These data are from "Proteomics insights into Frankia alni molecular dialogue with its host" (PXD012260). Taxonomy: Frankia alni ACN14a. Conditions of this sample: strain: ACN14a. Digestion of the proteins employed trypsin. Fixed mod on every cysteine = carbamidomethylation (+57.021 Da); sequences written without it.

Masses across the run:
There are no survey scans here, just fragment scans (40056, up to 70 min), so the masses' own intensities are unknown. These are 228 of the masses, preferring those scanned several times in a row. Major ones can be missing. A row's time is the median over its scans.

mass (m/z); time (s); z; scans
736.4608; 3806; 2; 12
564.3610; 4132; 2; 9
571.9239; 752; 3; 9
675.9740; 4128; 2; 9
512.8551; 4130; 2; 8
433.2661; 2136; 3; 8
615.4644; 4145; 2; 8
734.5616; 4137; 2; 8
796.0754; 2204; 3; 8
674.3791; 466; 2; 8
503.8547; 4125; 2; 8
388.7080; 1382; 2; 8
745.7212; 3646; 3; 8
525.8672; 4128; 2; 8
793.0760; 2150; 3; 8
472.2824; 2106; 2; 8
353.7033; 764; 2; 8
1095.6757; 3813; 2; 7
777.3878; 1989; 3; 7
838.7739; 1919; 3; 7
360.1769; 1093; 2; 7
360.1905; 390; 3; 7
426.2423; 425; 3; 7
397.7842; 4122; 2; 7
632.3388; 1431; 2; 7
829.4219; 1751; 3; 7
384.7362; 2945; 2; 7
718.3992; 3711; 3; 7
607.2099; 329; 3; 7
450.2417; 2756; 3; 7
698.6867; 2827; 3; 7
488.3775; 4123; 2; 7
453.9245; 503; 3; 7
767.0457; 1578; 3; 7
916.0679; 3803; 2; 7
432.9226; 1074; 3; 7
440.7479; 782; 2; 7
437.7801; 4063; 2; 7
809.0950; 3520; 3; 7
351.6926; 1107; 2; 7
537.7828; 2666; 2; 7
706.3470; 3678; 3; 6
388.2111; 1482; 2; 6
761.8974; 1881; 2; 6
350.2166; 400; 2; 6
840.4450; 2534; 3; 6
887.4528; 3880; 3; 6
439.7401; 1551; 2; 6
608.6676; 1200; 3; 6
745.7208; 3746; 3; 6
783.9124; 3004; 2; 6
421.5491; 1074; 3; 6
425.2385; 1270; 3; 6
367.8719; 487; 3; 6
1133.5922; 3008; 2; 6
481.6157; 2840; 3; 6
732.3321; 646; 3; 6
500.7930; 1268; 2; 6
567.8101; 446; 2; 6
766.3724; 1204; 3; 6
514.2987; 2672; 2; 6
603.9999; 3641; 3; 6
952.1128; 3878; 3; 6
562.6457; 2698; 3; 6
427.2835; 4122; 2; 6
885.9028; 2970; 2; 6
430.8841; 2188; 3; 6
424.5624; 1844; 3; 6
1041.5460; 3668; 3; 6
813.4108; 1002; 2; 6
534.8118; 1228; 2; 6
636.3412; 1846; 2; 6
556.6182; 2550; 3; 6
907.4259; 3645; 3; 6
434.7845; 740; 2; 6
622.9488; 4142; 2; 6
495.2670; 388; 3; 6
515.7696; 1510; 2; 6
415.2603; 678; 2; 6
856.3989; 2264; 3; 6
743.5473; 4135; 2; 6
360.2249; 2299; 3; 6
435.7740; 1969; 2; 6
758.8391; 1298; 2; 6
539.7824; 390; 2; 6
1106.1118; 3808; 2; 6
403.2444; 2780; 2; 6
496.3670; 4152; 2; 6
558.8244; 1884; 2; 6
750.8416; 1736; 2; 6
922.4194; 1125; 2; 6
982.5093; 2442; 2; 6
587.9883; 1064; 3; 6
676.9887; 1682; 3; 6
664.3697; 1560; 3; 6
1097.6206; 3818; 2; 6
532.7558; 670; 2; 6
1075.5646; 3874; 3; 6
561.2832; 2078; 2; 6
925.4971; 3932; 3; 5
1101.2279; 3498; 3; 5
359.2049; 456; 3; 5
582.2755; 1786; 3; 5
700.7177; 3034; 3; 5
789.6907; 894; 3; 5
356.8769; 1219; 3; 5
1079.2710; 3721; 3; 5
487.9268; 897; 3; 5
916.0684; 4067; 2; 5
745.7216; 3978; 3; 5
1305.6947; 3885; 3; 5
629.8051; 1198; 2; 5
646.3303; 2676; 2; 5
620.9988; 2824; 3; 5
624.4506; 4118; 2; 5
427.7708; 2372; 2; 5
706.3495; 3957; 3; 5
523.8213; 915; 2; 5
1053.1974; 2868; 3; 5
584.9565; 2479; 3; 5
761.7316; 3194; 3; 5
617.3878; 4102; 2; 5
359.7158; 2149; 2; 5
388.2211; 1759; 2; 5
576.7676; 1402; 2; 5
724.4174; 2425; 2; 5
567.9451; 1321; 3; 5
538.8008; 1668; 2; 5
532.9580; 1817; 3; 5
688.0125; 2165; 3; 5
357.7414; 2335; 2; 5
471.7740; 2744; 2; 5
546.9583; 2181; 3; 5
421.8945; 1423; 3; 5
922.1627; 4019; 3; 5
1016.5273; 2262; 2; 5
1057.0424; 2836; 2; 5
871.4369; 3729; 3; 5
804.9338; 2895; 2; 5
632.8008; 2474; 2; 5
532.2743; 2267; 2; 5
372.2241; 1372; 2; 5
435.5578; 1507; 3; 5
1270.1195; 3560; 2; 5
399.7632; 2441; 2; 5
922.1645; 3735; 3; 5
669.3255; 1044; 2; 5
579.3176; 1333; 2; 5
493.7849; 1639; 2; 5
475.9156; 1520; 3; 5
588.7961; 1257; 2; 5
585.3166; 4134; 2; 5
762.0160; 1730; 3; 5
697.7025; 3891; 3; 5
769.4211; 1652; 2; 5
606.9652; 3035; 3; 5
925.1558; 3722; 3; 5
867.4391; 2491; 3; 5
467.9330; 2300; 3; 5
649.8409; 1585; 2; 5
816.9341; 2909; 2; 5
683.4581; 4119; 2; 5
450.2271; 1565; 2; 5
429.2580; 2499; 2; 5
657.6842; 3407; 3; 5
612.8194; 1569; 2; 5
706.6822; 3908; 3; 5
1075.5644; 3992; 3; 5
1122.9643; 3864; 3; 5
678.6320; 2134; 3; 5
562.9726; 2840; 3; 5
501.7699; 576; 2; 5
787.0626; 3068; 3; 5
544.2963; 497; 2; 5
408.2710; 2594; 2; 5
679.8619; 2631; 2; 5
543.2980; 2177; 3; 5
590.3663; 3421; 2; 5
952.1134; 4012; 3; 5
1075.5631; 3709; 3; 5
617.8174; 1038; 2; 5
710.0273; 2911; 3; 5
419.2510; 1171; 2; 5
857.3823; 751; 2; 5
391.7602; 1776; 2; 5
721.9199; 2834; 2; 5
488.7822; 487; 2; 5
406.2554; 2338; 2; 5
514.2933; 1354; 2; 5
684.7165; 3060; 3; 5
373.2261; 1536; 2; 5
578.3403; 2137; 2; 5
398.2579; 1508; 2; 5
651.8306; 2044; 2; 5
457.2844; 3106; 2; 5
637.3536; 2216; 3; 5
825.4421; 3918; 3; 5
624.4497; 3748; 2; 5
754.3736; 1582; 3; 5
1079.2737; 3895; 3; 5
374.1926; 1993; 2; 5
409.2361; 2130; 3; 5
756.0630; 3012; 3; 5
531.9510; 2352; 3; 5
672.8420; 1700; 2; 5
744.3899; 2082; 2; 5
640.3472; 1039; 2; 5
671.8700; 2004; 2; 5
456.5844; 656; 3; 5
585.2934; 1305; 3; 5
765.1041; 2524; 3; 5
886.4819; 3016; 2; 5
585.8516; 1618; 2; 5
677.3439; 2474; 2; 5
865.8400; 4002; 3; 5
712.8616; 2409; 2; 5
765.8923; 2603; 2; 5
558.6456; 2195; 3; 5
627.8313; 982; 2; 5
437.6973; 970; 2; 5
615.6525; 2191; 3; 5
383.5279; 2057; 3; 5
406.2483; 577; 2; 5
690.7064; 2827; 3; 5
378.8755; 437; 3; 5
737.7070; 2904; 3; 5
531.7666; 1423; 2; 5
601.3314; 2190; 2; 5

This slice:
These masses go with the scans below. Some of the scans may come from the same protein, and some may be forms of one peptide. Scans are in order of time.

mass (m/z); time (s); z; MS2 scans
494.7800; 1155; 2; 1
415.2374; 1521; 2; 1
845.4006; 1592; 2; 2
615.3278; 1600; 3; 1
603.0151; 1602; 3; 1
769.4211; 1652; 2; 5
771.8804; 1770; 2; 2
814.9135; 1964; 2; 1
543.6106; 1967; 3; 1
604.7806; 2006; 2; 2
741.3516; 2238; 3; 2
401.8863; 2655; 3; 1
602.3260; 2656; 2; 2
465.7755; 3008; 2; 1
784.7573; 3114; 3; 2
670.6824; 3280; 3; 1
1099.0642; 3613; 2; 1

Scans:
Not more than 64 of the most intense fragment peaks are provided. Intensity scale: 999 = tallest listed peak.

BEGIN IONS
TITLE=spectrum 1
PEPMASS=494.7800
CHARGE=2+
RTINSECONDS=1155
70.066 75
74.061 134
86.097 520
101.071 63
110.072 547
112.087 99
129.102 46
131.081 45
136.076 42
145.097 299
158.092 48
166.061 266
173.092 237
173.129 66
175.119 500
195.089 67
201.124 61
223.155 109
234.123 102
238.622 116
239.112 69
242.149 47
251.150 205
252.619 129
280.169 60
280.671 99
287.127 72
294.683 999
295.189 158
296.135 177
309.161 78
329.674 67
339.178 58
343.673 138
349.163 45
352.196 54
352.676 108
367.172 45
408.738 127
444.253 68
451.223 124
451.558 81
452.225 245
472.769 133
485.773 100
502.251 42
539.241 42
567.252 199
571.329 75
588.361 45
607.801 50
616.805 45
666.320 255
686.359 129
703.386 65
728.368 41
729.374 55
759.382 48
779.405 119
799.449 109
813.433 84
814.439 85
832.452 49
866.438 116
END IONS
Suggested sequence: TALDGSLRR (98%)
Fragment ions: a1 at 74.061; imm L/I at 86.097; imm R-NH3 at 112.087; a2 at 145.097; y1-NH3 at 158.092; b2 at 173.092; internal-SL-CO at 173.129; y1 at 175.119; internal-SL at 201.124; y5++ at 294.683; y6++ at 352.196; y7++ at 408.738; y8++ at 444.253; precursor-H2O++ at 485.773; y5-NH3 at 571.329; y5 at 588.361; y6-NH3 at 686.359; y6 at 703.386; y7-NH3 at 799.449; b8 at 814.439
Probable second peptide in the scan: IHGATHSLVDYNR [z=3] - b2 at 251.150; y3 at 452.225; y4 at 567.252; y5 at 666.320; y6 at 779.405; y7 at 866.438

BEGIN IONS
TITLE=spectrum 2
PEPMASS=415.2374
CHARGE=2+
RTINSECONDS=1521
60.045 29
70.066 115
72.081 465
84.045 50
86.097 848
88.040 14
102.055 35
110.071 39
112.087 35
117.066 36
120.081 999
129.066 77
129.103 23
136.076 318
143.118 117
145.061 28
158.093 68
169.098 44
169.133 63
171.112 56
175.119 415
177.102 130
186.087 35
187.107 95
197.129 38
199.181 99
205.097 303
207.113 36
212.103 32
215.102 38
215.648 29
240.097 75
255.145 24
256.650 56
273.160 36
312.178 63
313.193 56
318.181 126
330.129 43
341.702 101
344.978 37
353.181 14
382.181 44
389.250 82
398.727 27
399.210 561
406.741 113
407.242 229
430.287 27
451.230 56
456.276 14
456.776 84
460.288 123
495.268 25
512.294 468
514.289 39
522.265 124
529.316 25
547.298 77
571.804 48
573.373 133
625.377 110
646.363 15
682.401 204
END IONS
Suggested sequence: FGLISHR (99%)
Fragment ions: imm S at 60.045; imm L/I at 86.097; imm H at 110.071; imm R-NH3 at 112.087; imm F at 120.081; internal-GL-CO at 143.118; y1-NH3 at 158.093; internal-GL at 171.112; y1 at 175.119; a2 at 177.102; b2 at 205.097; y4++ at 256.650; y2 at 312.178; y5++ at 313.193; b3 at 318.181; y6++ at 341.702; y3-NH3 at 382.181; y3 at 399.210; y4-NH3 at 495.268; y4 at 512.294; y5 at 625.377; y6 at 682.401

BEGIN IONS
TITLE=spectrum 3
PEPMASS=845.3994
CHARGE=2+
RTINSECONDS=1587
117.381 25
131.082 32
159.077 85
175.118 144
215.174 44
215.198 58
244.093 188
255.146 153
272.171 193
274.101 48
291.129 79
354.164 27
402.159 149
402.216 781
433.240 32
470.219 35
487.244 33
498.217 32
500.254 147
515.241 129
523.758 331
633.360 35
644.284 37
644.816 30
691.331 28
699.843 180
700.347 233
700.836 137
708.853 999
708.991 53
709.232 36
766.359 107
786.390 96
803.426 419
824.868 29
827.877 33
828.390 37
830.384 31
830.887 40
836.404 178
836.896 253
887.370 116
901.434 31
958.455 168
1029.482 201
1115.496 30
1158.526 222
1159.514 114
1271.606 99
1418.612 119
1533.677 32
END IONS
Suggested sequence: SADQLEAGDFRGGNPR (99%)
Fragment ions: a2 at 131.082; b2 at 159.077; y1 at 175.118; internal-DQ at 244.093; y2-NH3 at 255.146; y2 at 272.171; b3 at 274.101; b4 at 402.159; a5 at 487.244; b5-NH3 at 498.217; y5 at 500.254; b5 at 515.241; y10++ at 523.758; b6 at 644.284; y12++ at 644.816; y13-H2O++ at 699.843; y13-NH3++ at 700.347; y13++ at 708.853; y14++ at 766.359; y7-NH3 at 786.390; y7 at 803.426; precursor-H2O++ at 836.404; precursor-NH3++ at 836.896; b9 at 887.370; y8-NH3 at 901.434; y9-NH3 at 958.455; y10-NH3 at 1029.482; y11-NH3 at 1158.526; y12-NH3 at 1271.606; b14 at 1418.612

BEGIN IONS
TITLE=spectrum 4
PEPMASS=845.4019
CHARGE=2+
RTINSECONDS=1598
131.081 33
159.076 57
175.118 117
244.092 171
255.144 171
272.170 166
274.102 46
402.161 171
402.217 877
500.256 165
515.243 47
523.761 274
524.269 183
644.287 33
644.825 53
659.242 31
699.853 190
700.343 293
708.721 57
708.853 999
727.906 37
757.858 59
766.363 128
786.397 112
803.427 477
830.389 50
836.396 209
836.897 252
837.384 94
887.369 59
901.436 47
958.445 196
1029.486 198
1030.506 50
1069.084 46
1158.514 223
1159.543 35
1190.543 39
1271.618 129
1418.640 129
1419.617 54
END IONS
The same precursor as scan 3 and at about the same time. Shared peaks include that scan's y1, y2, y5, y7, y10++, y12++, y13++ and y14++.
Suggested sequence: SADQLEAGDFRGGNPR (99%)
Fragment ions: a2 at 131.081; b2 at 159.076; y1 at 175.118; internal-DQ at 244.092; y2-NH3 at 255.144; y2 at 272.170; b3 at 274.102; b4 at 402.161; y5 at 500.256; b5 at 515.243; y10++ at 523.761; b6 at 644.287; y12++ at 644.825; y13-H2O++ at 699.853; y13-NH3++ at 700.343; y13++ at 708.853; y14-NH3++ at 757.858; y14++ at 766.363; y7-NH3 at 786.397; y7 at 803.427; precursor-H2O++ at 836.396; precursor-NH3++ at 836.897; b9 at 887.369; y8-NH3 at 901.436; y9-NH3 at 958.445; y10-NH3 at 1029.486; y11-NH3 at 1158.514; b11 at 1190.543; y12-NH3 at 1271.618; b14 at 1418.640

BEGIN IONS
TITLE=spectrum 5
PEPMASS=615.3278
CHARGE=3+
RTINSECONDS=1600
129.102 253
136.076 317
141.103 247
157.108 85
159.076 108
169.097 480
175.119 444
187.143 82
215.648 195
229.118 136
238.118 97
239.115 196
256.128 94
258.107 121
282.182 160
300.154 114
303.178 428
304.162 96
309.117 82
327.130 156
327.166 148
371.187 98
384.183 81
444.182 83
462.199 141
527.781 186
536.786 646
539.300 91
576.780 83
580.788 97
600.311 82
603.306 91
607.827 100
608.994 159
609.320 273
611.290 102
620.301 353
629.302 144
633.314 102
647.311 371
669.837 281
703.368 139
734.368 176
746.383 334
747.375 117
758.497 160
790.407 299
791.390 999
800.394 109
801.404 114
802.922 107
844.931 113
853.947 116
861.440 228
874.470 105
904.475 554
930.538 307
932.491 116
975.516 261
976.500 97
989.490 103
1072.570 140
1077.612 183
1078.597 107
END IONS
Suggested sequence: no reliable match
A peptide near this m/z would explain some peaks: ASPALGTTVEER [z=2] - b2 at 159.076; y1 at 175.119; b3 at 256.128; y2 at 304.162; b4 at 327.166; y6 at 734.368; y7 at 791.390; y8 at 904.475; y9 at 975.516; y10 at 1072.570

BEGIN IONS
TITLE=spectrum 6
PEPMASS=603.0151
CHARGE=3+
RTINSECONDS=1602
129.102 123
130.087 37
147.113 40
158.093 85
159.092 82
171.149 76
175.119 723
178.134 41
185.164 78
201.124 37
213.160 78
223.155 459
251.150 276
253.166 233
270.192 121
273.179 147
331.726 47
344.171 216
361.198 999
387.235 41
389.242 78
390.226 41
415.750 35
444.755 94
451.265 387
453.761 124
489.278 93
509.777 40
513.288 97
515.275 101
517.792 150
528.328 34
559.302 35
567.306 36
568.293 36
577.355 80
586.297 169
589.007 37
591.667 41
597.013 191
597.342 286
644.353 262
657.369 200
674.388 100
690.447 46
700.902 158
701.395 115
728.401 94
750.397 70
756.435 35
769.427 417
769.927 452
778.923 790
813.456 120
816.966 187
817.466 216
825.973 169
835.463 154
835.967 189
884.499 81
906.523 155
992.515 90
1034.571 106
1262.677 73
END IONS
Suggested sequence: IRHIGLSEAGVETIRR (99%)
Fragment ions: y1-NH3 at 158.093; y1 at 175.119; internal-LS at 201.124; internal-HI-CO at 223.155; internal-HI at 251.150; b2-NH3 at 253.166; b2 at 270.192; y4++ at 273.179; y6++ at 387.235; b7++ at 389.242; b3-NH3 at 390.226; y7++ at 415.750; b8-H2O++ at 444.755; y8++ at 451.265; b8++ at 453.761; b9++ at 489.278; y14+++ at 513.288; b10++ at 517.792; y4-NH3 at 528.328; y10++ at 559.302; b5 at 577.355; precursor-H2O+++ at 597.013; precursor-NH3+++ at 597.342; y12++ at 644.353; y5-NH3 at 657.369; y5 at 674.388; b6 at 690.447; y13++ at 700.902; y6-NH3 at 756.435; y14++ at 769.427; y14++ isotope at 769.927; y7-NH3 at 813.456; b15++ at 816.966; b15++ isotope at 817.466; y8-NH3 at 884.499; b8 at 906.523; b10 at 1034.571; b12 at 1262.677

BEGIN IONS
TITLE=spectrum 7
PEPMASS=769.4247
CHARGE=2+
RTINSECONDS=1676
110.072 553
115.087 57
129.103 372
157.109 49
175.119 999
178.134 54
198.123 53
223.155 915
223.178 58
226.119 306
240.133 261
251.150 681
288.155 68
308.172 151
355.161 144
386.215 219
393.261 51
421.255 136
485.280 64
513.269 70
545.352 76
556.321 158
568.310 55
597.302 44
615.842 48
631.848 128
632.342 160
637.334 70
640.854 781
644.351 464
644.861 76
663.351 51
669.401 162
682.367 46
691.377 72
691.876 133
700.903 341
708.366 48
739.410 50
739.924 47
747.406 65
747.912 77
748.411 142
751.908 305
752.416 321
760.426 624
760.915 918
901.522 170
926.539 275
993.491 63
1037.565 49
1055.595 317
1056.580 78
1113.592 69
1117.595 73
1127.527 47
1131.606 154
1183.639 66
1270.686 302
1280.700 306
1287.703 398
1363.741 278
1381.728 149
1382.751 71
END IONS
Against scan 6, the neutral mass is about 269.19 Da lighter. Shared peaks include scan 6's y1, y12++ and y13++. Moved by the same mass, divided by the ion's charge: that scan's b5 to 308.172 (b3 here), b6 to 421.255 (b4 here), b8 to 637.334 (b6 here), b12 to 993.491 (b10 here), b15++ to 682.367 (b13++ here).
Suggested sequence: HIGLSEAGVETIRR (99%)
Fragment ions: imm H at 110.072; y1-H2O at 157.109; y1 at 175.119; a2 at 223.155; b2 at 251.150; b3 at 308.172; a4 at 393.261; b4 at 421.255; y4 at 545.352; y11++ at 615.842; b6 at 637.334; y12++ at 644.351; b13++ at 682.367; y13++ at 700.903; b7 at 708.366; precursor-H2O++ at 760.426; precursor-NH3++ at 760.915; y8 at 901.522; b10 at 993.491; y10 at 1117.595; y12-NH3 at 1270.686; y12 at 1287.703; b13 at 1363.741

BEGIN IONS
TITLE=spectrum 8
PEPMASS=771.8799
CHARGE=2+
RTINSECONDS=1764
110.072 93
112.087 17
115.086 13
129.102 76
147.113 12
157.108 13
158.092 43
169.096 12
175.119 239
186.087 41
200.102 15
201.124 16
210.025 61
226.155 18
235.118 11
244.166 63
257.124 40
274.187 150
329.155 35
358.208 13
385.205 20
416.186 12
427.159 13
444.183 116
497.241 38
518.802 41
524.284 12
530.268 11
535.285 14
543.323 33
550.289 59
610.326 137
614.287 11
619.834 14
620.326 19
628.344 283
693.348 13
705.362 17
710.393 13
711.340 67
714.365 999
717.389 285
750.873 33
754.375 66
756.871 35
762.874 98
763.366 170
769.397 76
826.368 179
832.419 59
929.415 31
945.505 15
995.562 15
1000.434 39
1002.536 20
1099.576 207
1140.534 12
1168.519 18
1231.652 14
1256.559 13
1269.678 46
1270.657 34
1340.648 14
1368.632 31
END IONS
Suggested sequence: DGDRPGLDSSPASLR (99%)
Fragment ions: imm R-NH3 at 112.087; y1-H2O at 157.108; y1-NH3 at 158.092; internal-PA at 169.096; y1 at 175.119; internal-SL at 201.124; internal-GDR at 329.155; y3-NH3 at 358.208; a4 at 416.186; b4-NH3 at 427.159; b4 at 444.183; y5 at 543.323; y11++ at 550.289; y12-NH3++ at 619.834; y12++ at 628.344; y14-H2O++ at 705.362; b7 at 711.340; y14++ at 714.365; y7 at 717.389; precursor-H2O++ at 762.874; precursor-NH3++ at 763.366; b8 at 826.368; y8 at 832.419; y9 at 945.505; b10 at 1000.434; y10 at 1002.536; y11 at 1099.576; a12 at 1140.534; b12 at 1168.519; a14 at 1340.648; b14 at 1368.632

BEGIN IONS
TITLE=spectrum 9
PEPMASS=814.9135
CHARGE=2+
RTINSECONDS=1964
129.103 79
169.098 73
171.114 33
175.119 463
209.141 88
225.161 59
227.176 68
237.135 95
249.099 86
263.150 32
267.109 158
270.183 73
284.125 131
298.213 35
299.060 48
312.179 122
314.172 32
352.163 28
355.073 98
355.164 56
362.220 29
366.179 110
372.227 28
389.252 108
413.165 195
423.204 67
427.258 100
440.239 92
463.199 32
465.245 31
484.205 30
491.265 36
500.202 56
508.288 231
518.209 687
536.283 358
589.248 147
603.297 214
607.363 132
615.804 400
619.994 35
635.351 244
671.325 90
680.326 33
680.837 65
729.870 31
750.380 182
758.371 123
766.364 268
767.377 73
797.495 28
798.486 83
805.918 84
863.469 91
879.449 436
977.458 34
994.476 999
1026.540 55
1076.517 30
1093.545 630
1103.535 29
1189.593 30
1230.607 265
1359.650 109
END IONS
Suggested sequence: LGVEHVDLYYQHR (99%)
Fragment ions: b2 at 171.114; y1 at 175.119; internal-HV-CO at 209.141; internal-HV at 237.135; internal-EH-H2O at 249.099; internal-EH at 267.109; b3 at 270.183; y2 at 312.179; internal-HVD at 352.163; internal-VEH at 366.179; y3-NH3 at 423.204; y3 at 440.239; internal-VEHV at 465.245; a5 at 508.288; b5 at 536.283; y4 at 603.297; y9++ at 615.804; b6 at 635.351; y10-H2O++ at 671.325; y10++ at 680.326; y11++ at 729.870; b7 at 750.380; y12++ at 758.371; y5 at 766.364; precursor-H2O++ at 805.918; b8 at 863.469; y6 at 879.449; y7-NH3 at 977.458; y7 at 994.476; b9 at 1026.540; y8-NH3 at 1076.517; y8 at 1093.545; b10 at 1189.593; y9 at 1230.607; y10 at 1359.650

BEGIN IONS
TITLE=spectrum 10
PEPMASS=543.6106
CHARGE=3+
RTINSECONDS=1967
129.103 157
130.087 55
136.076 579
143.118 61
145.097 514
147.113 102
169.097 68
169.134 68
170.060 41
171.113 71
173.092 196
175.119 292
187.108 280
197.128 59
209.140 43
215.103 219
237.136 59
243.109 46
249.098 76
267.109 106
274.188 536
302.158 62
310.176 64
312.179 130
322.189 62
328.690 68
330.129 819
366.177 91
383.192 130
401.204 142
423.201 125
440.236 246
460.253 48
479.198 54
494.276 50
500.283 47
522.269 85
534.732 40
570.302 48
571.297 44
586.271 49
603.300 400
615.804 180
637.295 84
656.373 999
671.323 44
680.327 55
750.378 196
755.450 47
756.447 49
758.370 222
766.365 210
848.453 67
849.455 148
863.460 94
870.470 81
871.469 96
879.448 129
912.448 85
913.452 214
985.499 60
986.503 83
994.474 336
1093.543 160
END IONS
Same neutral mass as scan 9, at another charge and at about the same time. The peaks in common include that scan's y4, y5, y6, y7, y8, y9++, y10++ and y12++.
Suggested sequence: LGVEHVDLYYQHR (99%)
Fragment ions: imm Y at 136.076; a2 at 143.118; b2 at 171.113; y1 at 175.119; y2 at 312.179; internal-VEH at 366.177; internal-GVEH at 423.201; y3 at 440.236; y4-NH3 at 586.271; y4 at 603.300; y9++ at 615.804; y10-H2O++ at 671.323; y10++ at 680.327; b7 at 750.378; y12++ at 758.370; y5 at 766.365; b8 at 863.460; y6 at 879.448; y7 at 994.474; y8 at 1093.543
Probable second peptide in the scan: VDDVPVADVR [z=2] - b2 at 215.103; y2 at 274.188; b3 at 330.129; y4 at 460.253; y6 at 656.373; y8 at 870.470; y9 at 985.499

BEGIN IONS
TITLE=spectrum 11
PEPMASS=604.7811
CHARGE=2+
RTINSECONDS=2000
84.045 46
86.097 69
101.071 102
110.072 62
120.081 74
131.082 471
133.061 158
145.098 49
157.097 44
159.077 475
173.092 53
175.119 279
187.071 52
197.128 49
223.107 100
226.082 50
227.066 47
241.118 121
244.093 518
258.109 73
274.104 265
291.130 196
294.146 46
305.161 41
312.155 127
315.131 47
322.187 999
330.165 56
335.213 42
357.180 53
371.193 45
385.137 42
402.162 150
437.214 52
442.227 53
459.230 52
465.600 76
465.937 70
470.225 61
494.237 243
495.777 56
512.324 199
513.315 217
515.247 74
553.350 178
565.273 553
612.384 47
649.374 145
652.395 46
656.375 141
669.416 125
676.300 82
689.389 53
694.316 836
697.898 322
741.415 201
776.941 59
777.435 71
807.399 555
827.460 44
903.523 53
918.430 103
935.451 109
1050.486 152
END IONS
Relative to scan 3, the neutral mass is about 481.24 Da lighter. Shared peaks include scan 3's b2, b3, b4, b5 and y1. Moved by the same mass: scan 3's y7 to 322.187 (y2 here).
Suggested sequence: SADQLEAGDFR (99%)
Fragment ions: imm E-H2O at 84.045; imm L/I at 86.097; imm Q at 101.071; imm F at 120.081; a2 at 131.082; b2 at 159.077; y1 at 175.119; internal-AD at 187.071; internal-DQ at 244.093; internal-EAG at 258.109; b3 at 274.104; y2-NH3 at 305.161; internal-ADQ at 315.131; y2 at 322.187; internal-DQL at 357.180; internal-QLE at 371.193; b4-NH3 at 385.137; b4 at 402.162; y3 at 437.214; internal-QLEA at 442.227; y8-H2O++ at 459.230; y4 at 494.237; b5 at 515.247; y5 at 565.273; y6-H2O at 676.300; y6 at 694.316; y7 at 807.399; y8-NH3 at 918.430; y8 at 935.451; y9 at 1050.486

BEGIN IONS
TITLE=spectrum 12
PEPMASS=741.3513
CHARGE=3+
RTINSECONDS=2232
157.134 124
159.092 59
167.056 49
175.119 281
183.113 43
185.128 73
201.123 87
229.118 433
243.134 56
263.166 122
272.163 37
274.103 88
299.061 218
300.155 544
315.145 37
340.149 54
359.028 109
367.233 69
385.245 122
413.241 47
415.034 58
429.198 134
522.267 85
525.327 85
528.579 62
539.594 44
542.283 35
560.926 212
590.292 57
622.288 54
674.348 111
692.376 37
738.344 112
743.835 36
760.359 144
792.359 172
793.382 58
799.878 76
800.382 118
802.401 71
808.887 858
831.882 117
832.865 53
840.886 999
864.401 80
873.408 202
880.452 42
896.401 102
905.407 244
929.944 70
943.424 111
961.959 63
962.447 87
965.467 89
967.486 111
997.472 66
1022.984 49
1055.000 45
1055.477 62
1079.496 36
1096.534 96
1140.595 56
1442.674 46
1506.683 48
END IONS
Suggested sequence: LDAIEPPAGDRYADM[Oxidation]STIDR (99%)
Fragment ions: internal-AI-CO at 157.134; y1 at 175.119; internal-AI at 185.128; a2 at 201.123; b2 at 229.118; internal-IE at 243.134; a3 at 272.163; b3 at 300.155; a4 at 385.245; b4 at 413.241; internal-DAIE at 429.198; b5 at 542.283; y10-CH4SO++ at 590.292; y10++ at 622.288; y6-CH4SO at 674.348; y6 at 738.344; y13++ at 743.835; y14-CH4SO++ at 760.359; y14++ at 792.359; y15-CH4SO++ at 808.887; y15-H2O++ at 831.882; y15++ at 840.886; y16-CH4SO++ at 873.408; y16-H2O++ at 896.401; y16++ at 905.407; y17++ at 961.959; y18-CH4SO++ at 965.467; y18++ at 997.472

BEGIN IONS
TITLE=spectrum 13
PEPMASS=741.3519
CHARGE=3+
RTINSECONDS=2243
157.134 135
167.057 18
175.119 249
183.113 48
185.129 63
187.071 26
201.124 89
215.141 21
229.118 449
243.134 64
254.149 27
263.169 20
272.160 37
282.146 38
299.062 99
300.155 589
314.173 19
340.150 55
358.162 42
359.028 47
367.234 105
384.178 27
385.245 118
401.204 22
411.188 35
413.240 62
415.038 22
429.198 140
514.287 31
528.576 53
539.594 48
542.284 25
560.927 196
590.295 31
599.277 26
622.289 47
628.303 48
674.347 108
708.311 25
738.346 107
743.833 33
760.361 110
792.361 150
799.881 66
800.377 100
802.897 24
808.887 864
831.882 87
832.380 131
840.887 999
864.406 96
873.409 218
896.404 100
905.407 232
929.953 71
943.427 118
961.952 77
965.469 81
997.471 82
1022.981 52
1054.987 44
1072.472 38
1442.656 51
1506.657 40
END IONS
Same precursor as scan 12 and at about the same time. Recurring here: that scan's y6, y10++, y13++, y14++, y15++, y16++, y17++ and y18++.
Suggested sequence: LDAIEPPAGDRYADM[Oxidation]STIDR (99%)
Fragment ions: internal-AI-CO at 157.134; y1 at 175.119; internal-AI at 185.129; internal-DA at 187.071; a2 at 201.124; internal-TI at 215.141; b2 at 229.118; internal-IE at 243.134; a3 at 272.160; b3-H2O at 282.146; b3 at 300.155; internal-AIE at 314.173; a4 at 385.245; b4 at 413.240; internal-DAIE at 429.198; a5 at 514.287; b5 at 542.284; y10-CH4SO++ at 590.295; y10++ at 622.289; y6-CH4SO at 674.347; y12++ at 708.311; y6 at 738.346; y13++ at 743.833; y14-CH4SO++ at 760.361; y14++ at 792.361; y15-CH4SO++ at 808.887; y15-H2O++ at 831.882; y15-NH3++ at 832.380; y15++ at 840.887; y16-CH4SO++ at 873.409; y16-H2O++ at 896.404; y16++ at 905.407; y17-CH4SO++ at 929.953; y17++ at 961.952; y18-CH4SO++ at 965.469; y18++ at 997.471; y19-CH4SO++ at 1022.981; y19++ at 1054.987

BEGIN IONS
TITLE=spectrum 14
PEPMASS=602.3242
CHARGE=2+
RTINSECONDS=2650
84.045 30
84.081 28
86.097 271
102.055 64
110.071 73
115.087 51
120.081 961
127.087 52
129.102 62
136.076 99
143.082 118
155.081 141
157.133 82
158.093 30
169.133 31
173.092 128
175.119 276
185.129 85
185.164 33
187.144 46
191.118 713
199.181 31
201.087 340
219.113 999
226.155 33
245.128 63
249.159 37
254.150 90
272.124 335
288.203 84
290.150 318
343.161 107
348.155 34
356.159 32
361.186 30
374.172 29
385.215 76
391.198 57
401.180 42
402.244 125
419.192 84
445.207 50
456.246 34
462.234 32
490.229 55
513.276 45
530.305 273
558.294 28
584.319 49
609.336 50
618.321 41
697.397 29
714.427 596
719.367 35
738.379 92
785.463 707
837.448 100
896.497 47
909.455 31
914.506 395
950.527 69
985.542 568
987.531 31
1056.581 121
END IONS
Suggested sequence: FAAEALAQNLR (90%)
Fragment ions: imm E-H2O at 84.045; imm L/I at 86.097; imm E at 102.055; internal-AA-CO at 115.087; imm F at 120.081; internal-AA at 143.082; internal-AL-CO at 157.133; y1-NH3 at 158.093; internal-AE-CO at 173.092; y1 at 175.119; internal-AL at 185.129; a2 at 191.118; internal-AE at 201.087; b2 at 219.113; internal-AAE at 272.124; y2 at 288.203; b3 at 290.150; internal-AAEA at 343.161; y3-NH3 at 385.215; a4 at 391.198; b4-H2O at 401.180; y3 at 402.244; b4 at 419.192; a5 at 462.234; b5 at 490.229; y4-NH3 at 513.276; y4 at 530.305; y5-NH3 at 584.319; y6-NH3 at 697.397; y6 at 714.427; y7 at 785.463; y8-H2O at 896.497; y8 at 914.506; y9 at 985.542; y10 at 1056.581
Probable second peptide in the scan: GPVLVEAVTYR [z=2] - b2 at 155.081; b3 at 254.150; y5 at 609.336; y6 at 738.379; y7 at 837.448; y8 at 950.527

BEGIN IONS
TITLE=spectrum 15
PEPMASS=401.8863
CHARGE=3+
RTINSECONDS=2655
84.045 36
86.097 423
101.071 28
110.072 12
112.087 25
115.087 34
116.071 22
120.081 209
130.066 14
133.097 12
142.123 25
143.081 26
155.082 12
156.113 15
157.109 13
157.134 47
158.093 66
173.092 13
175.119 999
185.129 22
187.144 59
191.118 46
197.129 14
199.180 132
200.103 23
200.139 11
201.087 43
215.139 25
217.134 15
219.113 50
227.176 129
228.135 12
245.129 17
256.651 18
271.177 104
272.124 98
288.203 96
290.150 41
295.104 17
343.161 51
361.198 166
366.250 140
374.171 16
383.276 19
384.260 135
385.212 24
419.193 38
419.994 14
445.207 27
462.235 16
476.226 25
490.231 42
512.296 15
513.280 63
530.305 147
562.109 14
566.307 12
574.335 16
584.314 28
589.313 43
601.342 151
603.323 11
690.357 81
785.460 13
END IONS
The same neutral mass as scan 14, in a different charge state and at about the same time. The peaks in common include that scan's b2, b3, b4, b5, y1, y2, y4 and y7.
Suggested sequence: FAAEALAQNLR (99%)
Fragment ions: imm E-H2O at 84.045; imm L/I at 86.097; imm Q at 101.071; imm R-NH3 at 112.087; internal-AA-CO at 115.087; imm F at 120.081; internal-AA at 143.081; y1-H2O at 157.109; internal-AL-CO at 157.134; y1-NH3 at 158.093; internal-AE-CO at 173.092; y1 at 175.119; internal-AL at 185.129; a2 at 191.118; internal-AQ at 200.103; internal-NL-CO at 200.139; internal-AE at 201.087; b2 at 219.113; internal-NL at 228.135; y2-NH3 at 271.177; internal-AAE at 272.124; y2 at 288.203; b3 at 290.150; internal-AAEA at 343.161; b4 at 419.193; a5 at 462.235; b5 at 490.231; y4-H2O at 512.296; y4-NH3 at 513.280; y4 at 530.305; y5-NH3 at 584.314; y5 at 601.342; y7 at 785.460

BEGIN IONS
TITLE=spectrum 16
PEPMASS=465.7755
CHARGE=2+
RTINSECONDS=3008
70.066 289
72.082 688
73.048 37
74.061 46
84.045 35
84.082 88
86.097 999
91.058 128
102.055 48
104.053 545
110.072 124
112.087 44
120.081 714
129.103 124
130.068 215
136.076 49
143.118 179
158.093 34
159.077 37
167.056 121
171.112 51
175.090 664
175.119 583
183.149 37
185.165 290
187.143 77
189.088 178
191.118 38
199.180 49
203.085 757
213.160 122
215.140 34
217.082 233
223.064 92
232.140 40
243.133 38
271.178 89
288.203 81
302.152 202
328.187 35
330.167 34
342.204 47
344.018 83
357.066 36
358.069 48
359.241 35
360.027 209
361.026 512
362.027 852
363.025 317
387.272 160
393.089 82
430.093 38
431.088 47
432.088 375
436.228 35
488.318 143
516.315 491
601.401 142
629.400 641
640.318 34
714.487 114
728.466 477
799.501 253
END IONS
Suggested sequence: MAVLEVLR (99%)
Fragment ions: imm V at 72.082; imm E-H2O at 84.045; imm L/I at 86.097; imm E at 102.055; imm M at 104.053; imm R-NH3 at 112.087; internal-AV-CO at 143.118; y1-NH3 at 158.093; internal-AV at 171.112; a2 at 175.090; y1 at 175.119; internal-VL-CO at 185.165; b2 at 203.085; internal-VL at 213.160; internal-LE-CO at 215.140; internal-LE at 243.133; y2-NH3 at 271.178; y2 at 288.203; b3 at 302.152; internal-VLE at 342.204; y3 at 387.272; y4 at 516.315; y5 at 629.400; y6 at 728.466; y7 at 799.501
Probable second peptide in the scan: SELISLIR [z=2] - b2 at 217.082; b3 at 330.167; y4 at 488.318; y5 at 601.401; y6 at 714.487

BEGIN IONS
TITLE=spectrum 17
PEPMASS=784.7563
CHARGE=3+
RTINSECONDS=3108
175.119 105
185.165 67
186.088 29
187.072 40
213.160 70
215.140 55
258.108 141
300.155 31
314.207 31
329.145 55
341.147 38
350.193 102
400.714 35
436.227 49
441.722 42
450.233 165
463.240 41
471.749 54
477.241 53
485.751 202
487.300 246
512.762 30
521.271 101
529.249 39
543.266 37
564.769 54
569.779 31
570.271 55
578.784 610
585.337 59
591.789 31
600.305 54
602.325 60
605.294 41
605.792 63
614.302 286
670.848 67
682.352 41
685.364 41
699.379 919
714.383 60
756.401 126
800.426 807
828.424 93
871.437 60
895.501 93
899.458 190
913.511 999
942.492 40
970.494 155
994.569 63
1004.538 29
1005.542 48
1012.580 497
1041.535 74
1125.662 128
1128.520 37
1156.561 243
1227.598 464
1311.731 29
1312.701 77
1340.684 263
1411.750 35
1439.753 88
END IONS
Suggested sequence: VSRLEENAAADALVLTPDQLAR (99%)
Fragment ions: y1 at 175.119; internal-LV-CO at 185.165; internal-NA at 186.088; internal-AD at 187.072; internal-LV at 213.160; internal-LT at 215.140; internal-AAD at 258.108; internal-DAL at 300.155; internal-VLT at 314.207; internal-AAAD at 329.145; internal-PDQ at 341.147; y6++ at 350.193; y7++ at 400.714; b8-NH3++ at 441.722; b8++ at 450.233; b9-NH3++ at 477.241; b9++ at 485.751; y4 at 487.300; b10-NH3++ at 512.762; b10++ at 521.271; b11-H2O++ at 569.779; b11-NH3++ at 570.271; b11++ at 578.784; b5 at 585.337; y5 at 602.325; b12-H2O++ at 605.294; b12-NH3++ at 605.792; b12++ at 614.302; b13++ at 670.848; y6-NH3 at 682.352; y6 at 699.379; b6 at 714.383; y7 at 800.426; b7 at 828.424; y8-H2O at 895.501; b8 at 899.458; y8 at 913.511; b9 at 970.494; y9-H2O at 994.569; y9 at 1012.580; b10 at 1041.535; y10 at 1125.662; b11 at 1156.561; b12 at 1227.598; y12 at 1311.731; b13 at 1340.684; a14 at 1411.750; b14 at 1439.753

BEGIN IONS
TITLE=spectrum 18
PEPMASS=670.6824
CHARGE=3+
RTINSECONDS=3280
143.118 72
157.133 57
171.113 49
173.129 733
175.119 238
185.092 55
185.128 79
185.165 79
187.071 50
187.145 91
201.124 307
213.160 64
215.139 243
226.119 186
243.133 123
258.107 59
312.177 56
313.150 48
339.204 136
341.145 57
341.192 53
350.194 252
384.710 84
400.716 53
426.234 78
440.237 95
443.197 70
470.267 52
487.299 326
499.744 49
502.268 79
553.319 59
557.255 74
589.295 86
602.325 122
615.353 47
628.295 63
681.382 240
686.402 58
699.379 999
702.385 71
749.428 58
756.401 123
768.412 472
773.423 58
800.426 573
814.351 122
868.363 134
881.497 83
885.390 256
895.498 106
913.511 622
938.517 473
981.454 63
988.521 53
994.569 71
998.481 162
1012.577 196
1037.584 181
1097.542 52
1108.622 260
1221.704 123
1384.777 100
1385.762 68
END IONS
Relative to scan 17, the neutral mass is about 342.22 Da lighter. Shared peaks include that scan's y4, y5, y6, y6++, y7, y7++, y8 and y9. Shifted by that mass: that scan's b11 to 814.351 (b8 here), b12 to 885.390 (b9 here), b13 to 998.481 (b10 here), b14 to 1097.542 (b11 here).
Suggested sequence: LEENAAADALVLTPDQLAR (90%)
Fragment ions: internal-AL-CO at 157.133; y1 at 175.119; internal-AL at 185.128; internal-LV-CO at 185.165; internal-AD at 187.071; internal-LV at 213.160; a2 at 215.139; b2 at 243.133; internal-AAD at 258.107; internal-PDQ at 341.145; y6-H2O++ at 341.192; y6++ at 350.194; y7++ at 400.716; y4-NH3 at 470.267; y4 at 487.299; b5 at 557.255; y5 at 602.325; b6 at 628.295; y6 at 699.379; y7 at 800.426; b8 at 814.351; b9-NH3 at 868.363; b9 at 885.390; y8-H2O at 895.498; y8 at 913.511; b10-NH3 at 981.454; y9-H2O at 994.569; b10 at 998.481; y9 at 1012.577; b11 at 1097.542; y10-NH3 at 1108.622

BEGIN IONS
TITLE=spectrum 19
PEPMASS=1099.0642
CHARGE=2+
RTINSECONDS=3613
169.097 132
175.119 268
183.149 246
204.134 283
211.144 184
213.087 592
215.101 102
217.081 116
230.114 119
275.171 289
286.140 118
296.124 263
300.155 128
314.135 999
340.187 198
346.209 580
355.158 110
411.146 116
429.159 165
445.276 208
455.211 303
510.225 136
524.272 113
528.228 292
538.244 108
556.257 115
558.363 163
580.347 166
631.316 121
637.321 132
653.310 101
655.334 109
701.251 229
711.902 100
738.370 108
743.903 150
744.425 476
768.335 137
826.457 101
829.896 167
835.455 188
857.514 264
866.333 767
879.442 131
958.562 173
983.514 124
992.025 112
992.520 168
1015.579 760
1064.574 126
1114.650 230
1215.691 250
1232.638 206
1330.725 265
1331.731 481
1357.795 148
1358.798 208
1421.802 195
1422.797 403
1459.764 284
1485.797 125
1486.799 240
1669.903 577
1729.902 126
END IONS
Suggested sequence: VDPDTPIEDTVGTLGELVAAGK (99%)
Fragment ions: y2 at 204.134; b2 at 215.101; y3 at 275.171; internal-PDT-H2O at 296.124; internal-LGE at 300.155; internal-PDT at 314.135; internal-PIE at 340.187; y4 at 346.209; internal-DPDT at 429.159; y5 at 445.276; internal-PIED at 455.211; b5-H2O at 510.225; internal-PDTPI at 524.272; b5 at 528.228; y6 at 558.363; internal-PDTPIE at 653.310; internal-PIEDTV at 655.334; b7 at 738.370; y8 at 744.425; y17-H2O++ at 826.457; y17++ at 835.455; y9 at 857.514; y10 at 958.562; y20-NH3++ at 983.514; y20++ at 992.025; y20++ isotope at 992.520; y11 at 1015.579; y12 at 1114.650; y13 at 1215.691; y14 at 1330.725; y15 at 1459.764; y17 at 1669.903

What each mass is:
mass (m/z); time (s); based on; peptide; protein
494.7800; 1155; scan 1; TALDGSLRR; Aldo-keto reductase [NADP+] (Q0RLK4)
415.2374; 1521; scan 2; FGLISHR; Aldo-keto reductase [NADP+] (Q0RLK4)
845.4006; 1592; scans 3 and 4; SADQLEAGDFRGGNPR; Aldo-keto reductase [NADP+] (Q0RLK4)
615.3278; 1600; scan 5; not assigned; -
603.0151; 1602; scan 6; IRHIGLSEAGVETIRR; Aldo-keto reductase [NADP+] (Q0RLK4)
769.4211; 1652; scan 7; HIGLSEAGVETIRR; Aldo-keto reductase [NADP+] (Q0RLK4)
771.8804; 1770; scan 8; DGDRPGLDSSPASLR; Aldo-keto reductase [NADP+] (Q0RLK4)
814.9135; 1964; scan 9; LGVEHVDLYYQHR; Aldo-keto reductase [NADP+] (Q0RLK4)
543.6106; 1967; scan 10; LGVEHVDLYYQHR; Aldo-keto reductase [NADP+] (Q0RLK4)
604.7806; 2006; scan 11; SADQLEAGDFR; Aldo-keto reductase [NADP+] (Q0RLK4)
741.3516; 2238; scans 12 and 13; LDAIEPPAGDRYADM[Oxidation]STIDR; Aldo-keto reductase [NADP+] (Q0RLK4)
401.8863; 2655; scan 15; FAAEALAQNLR; Aldo-keto reductase [NADP+] (Q0RLK4)
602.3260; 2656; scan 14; FAAEALAQNLR; Aldo-keto reductase [NADP+] (Q0RLK4)
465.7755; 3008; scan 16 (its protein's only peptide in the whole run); MAVLEVLR; Transcriptional repressor, putative Peroxide operon regulator (Fur family) (Q0RFI6) (rests on one peptide)
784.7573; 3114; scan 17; VSRLEENAAADALVLTPDQLAR; Aldo-keto reductase [NADP+] (Q0RLK4)
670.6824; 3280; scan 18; LEENAAADALVLTPDQLAR; Aldo-keto reductase [NADP+] (Q0RLK4)
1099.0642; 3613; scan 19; VDPDTPIEDTVGTLGELVAAGK; Aldo-keto reductase [NADP+] (Q0RLK4)

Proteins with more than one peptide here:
- Scans 1, 2, 3, 4, 6, 7, 8, 9, 10, 11, 12, 13, 14, 15, 17, 18 and 19: 13 peptides of Aldo-keto reductase [NADP+] (FRAAL2956, Q0RLK4). These scans cover residues 62-143, 196-222 and 262-303 of its 303 residues.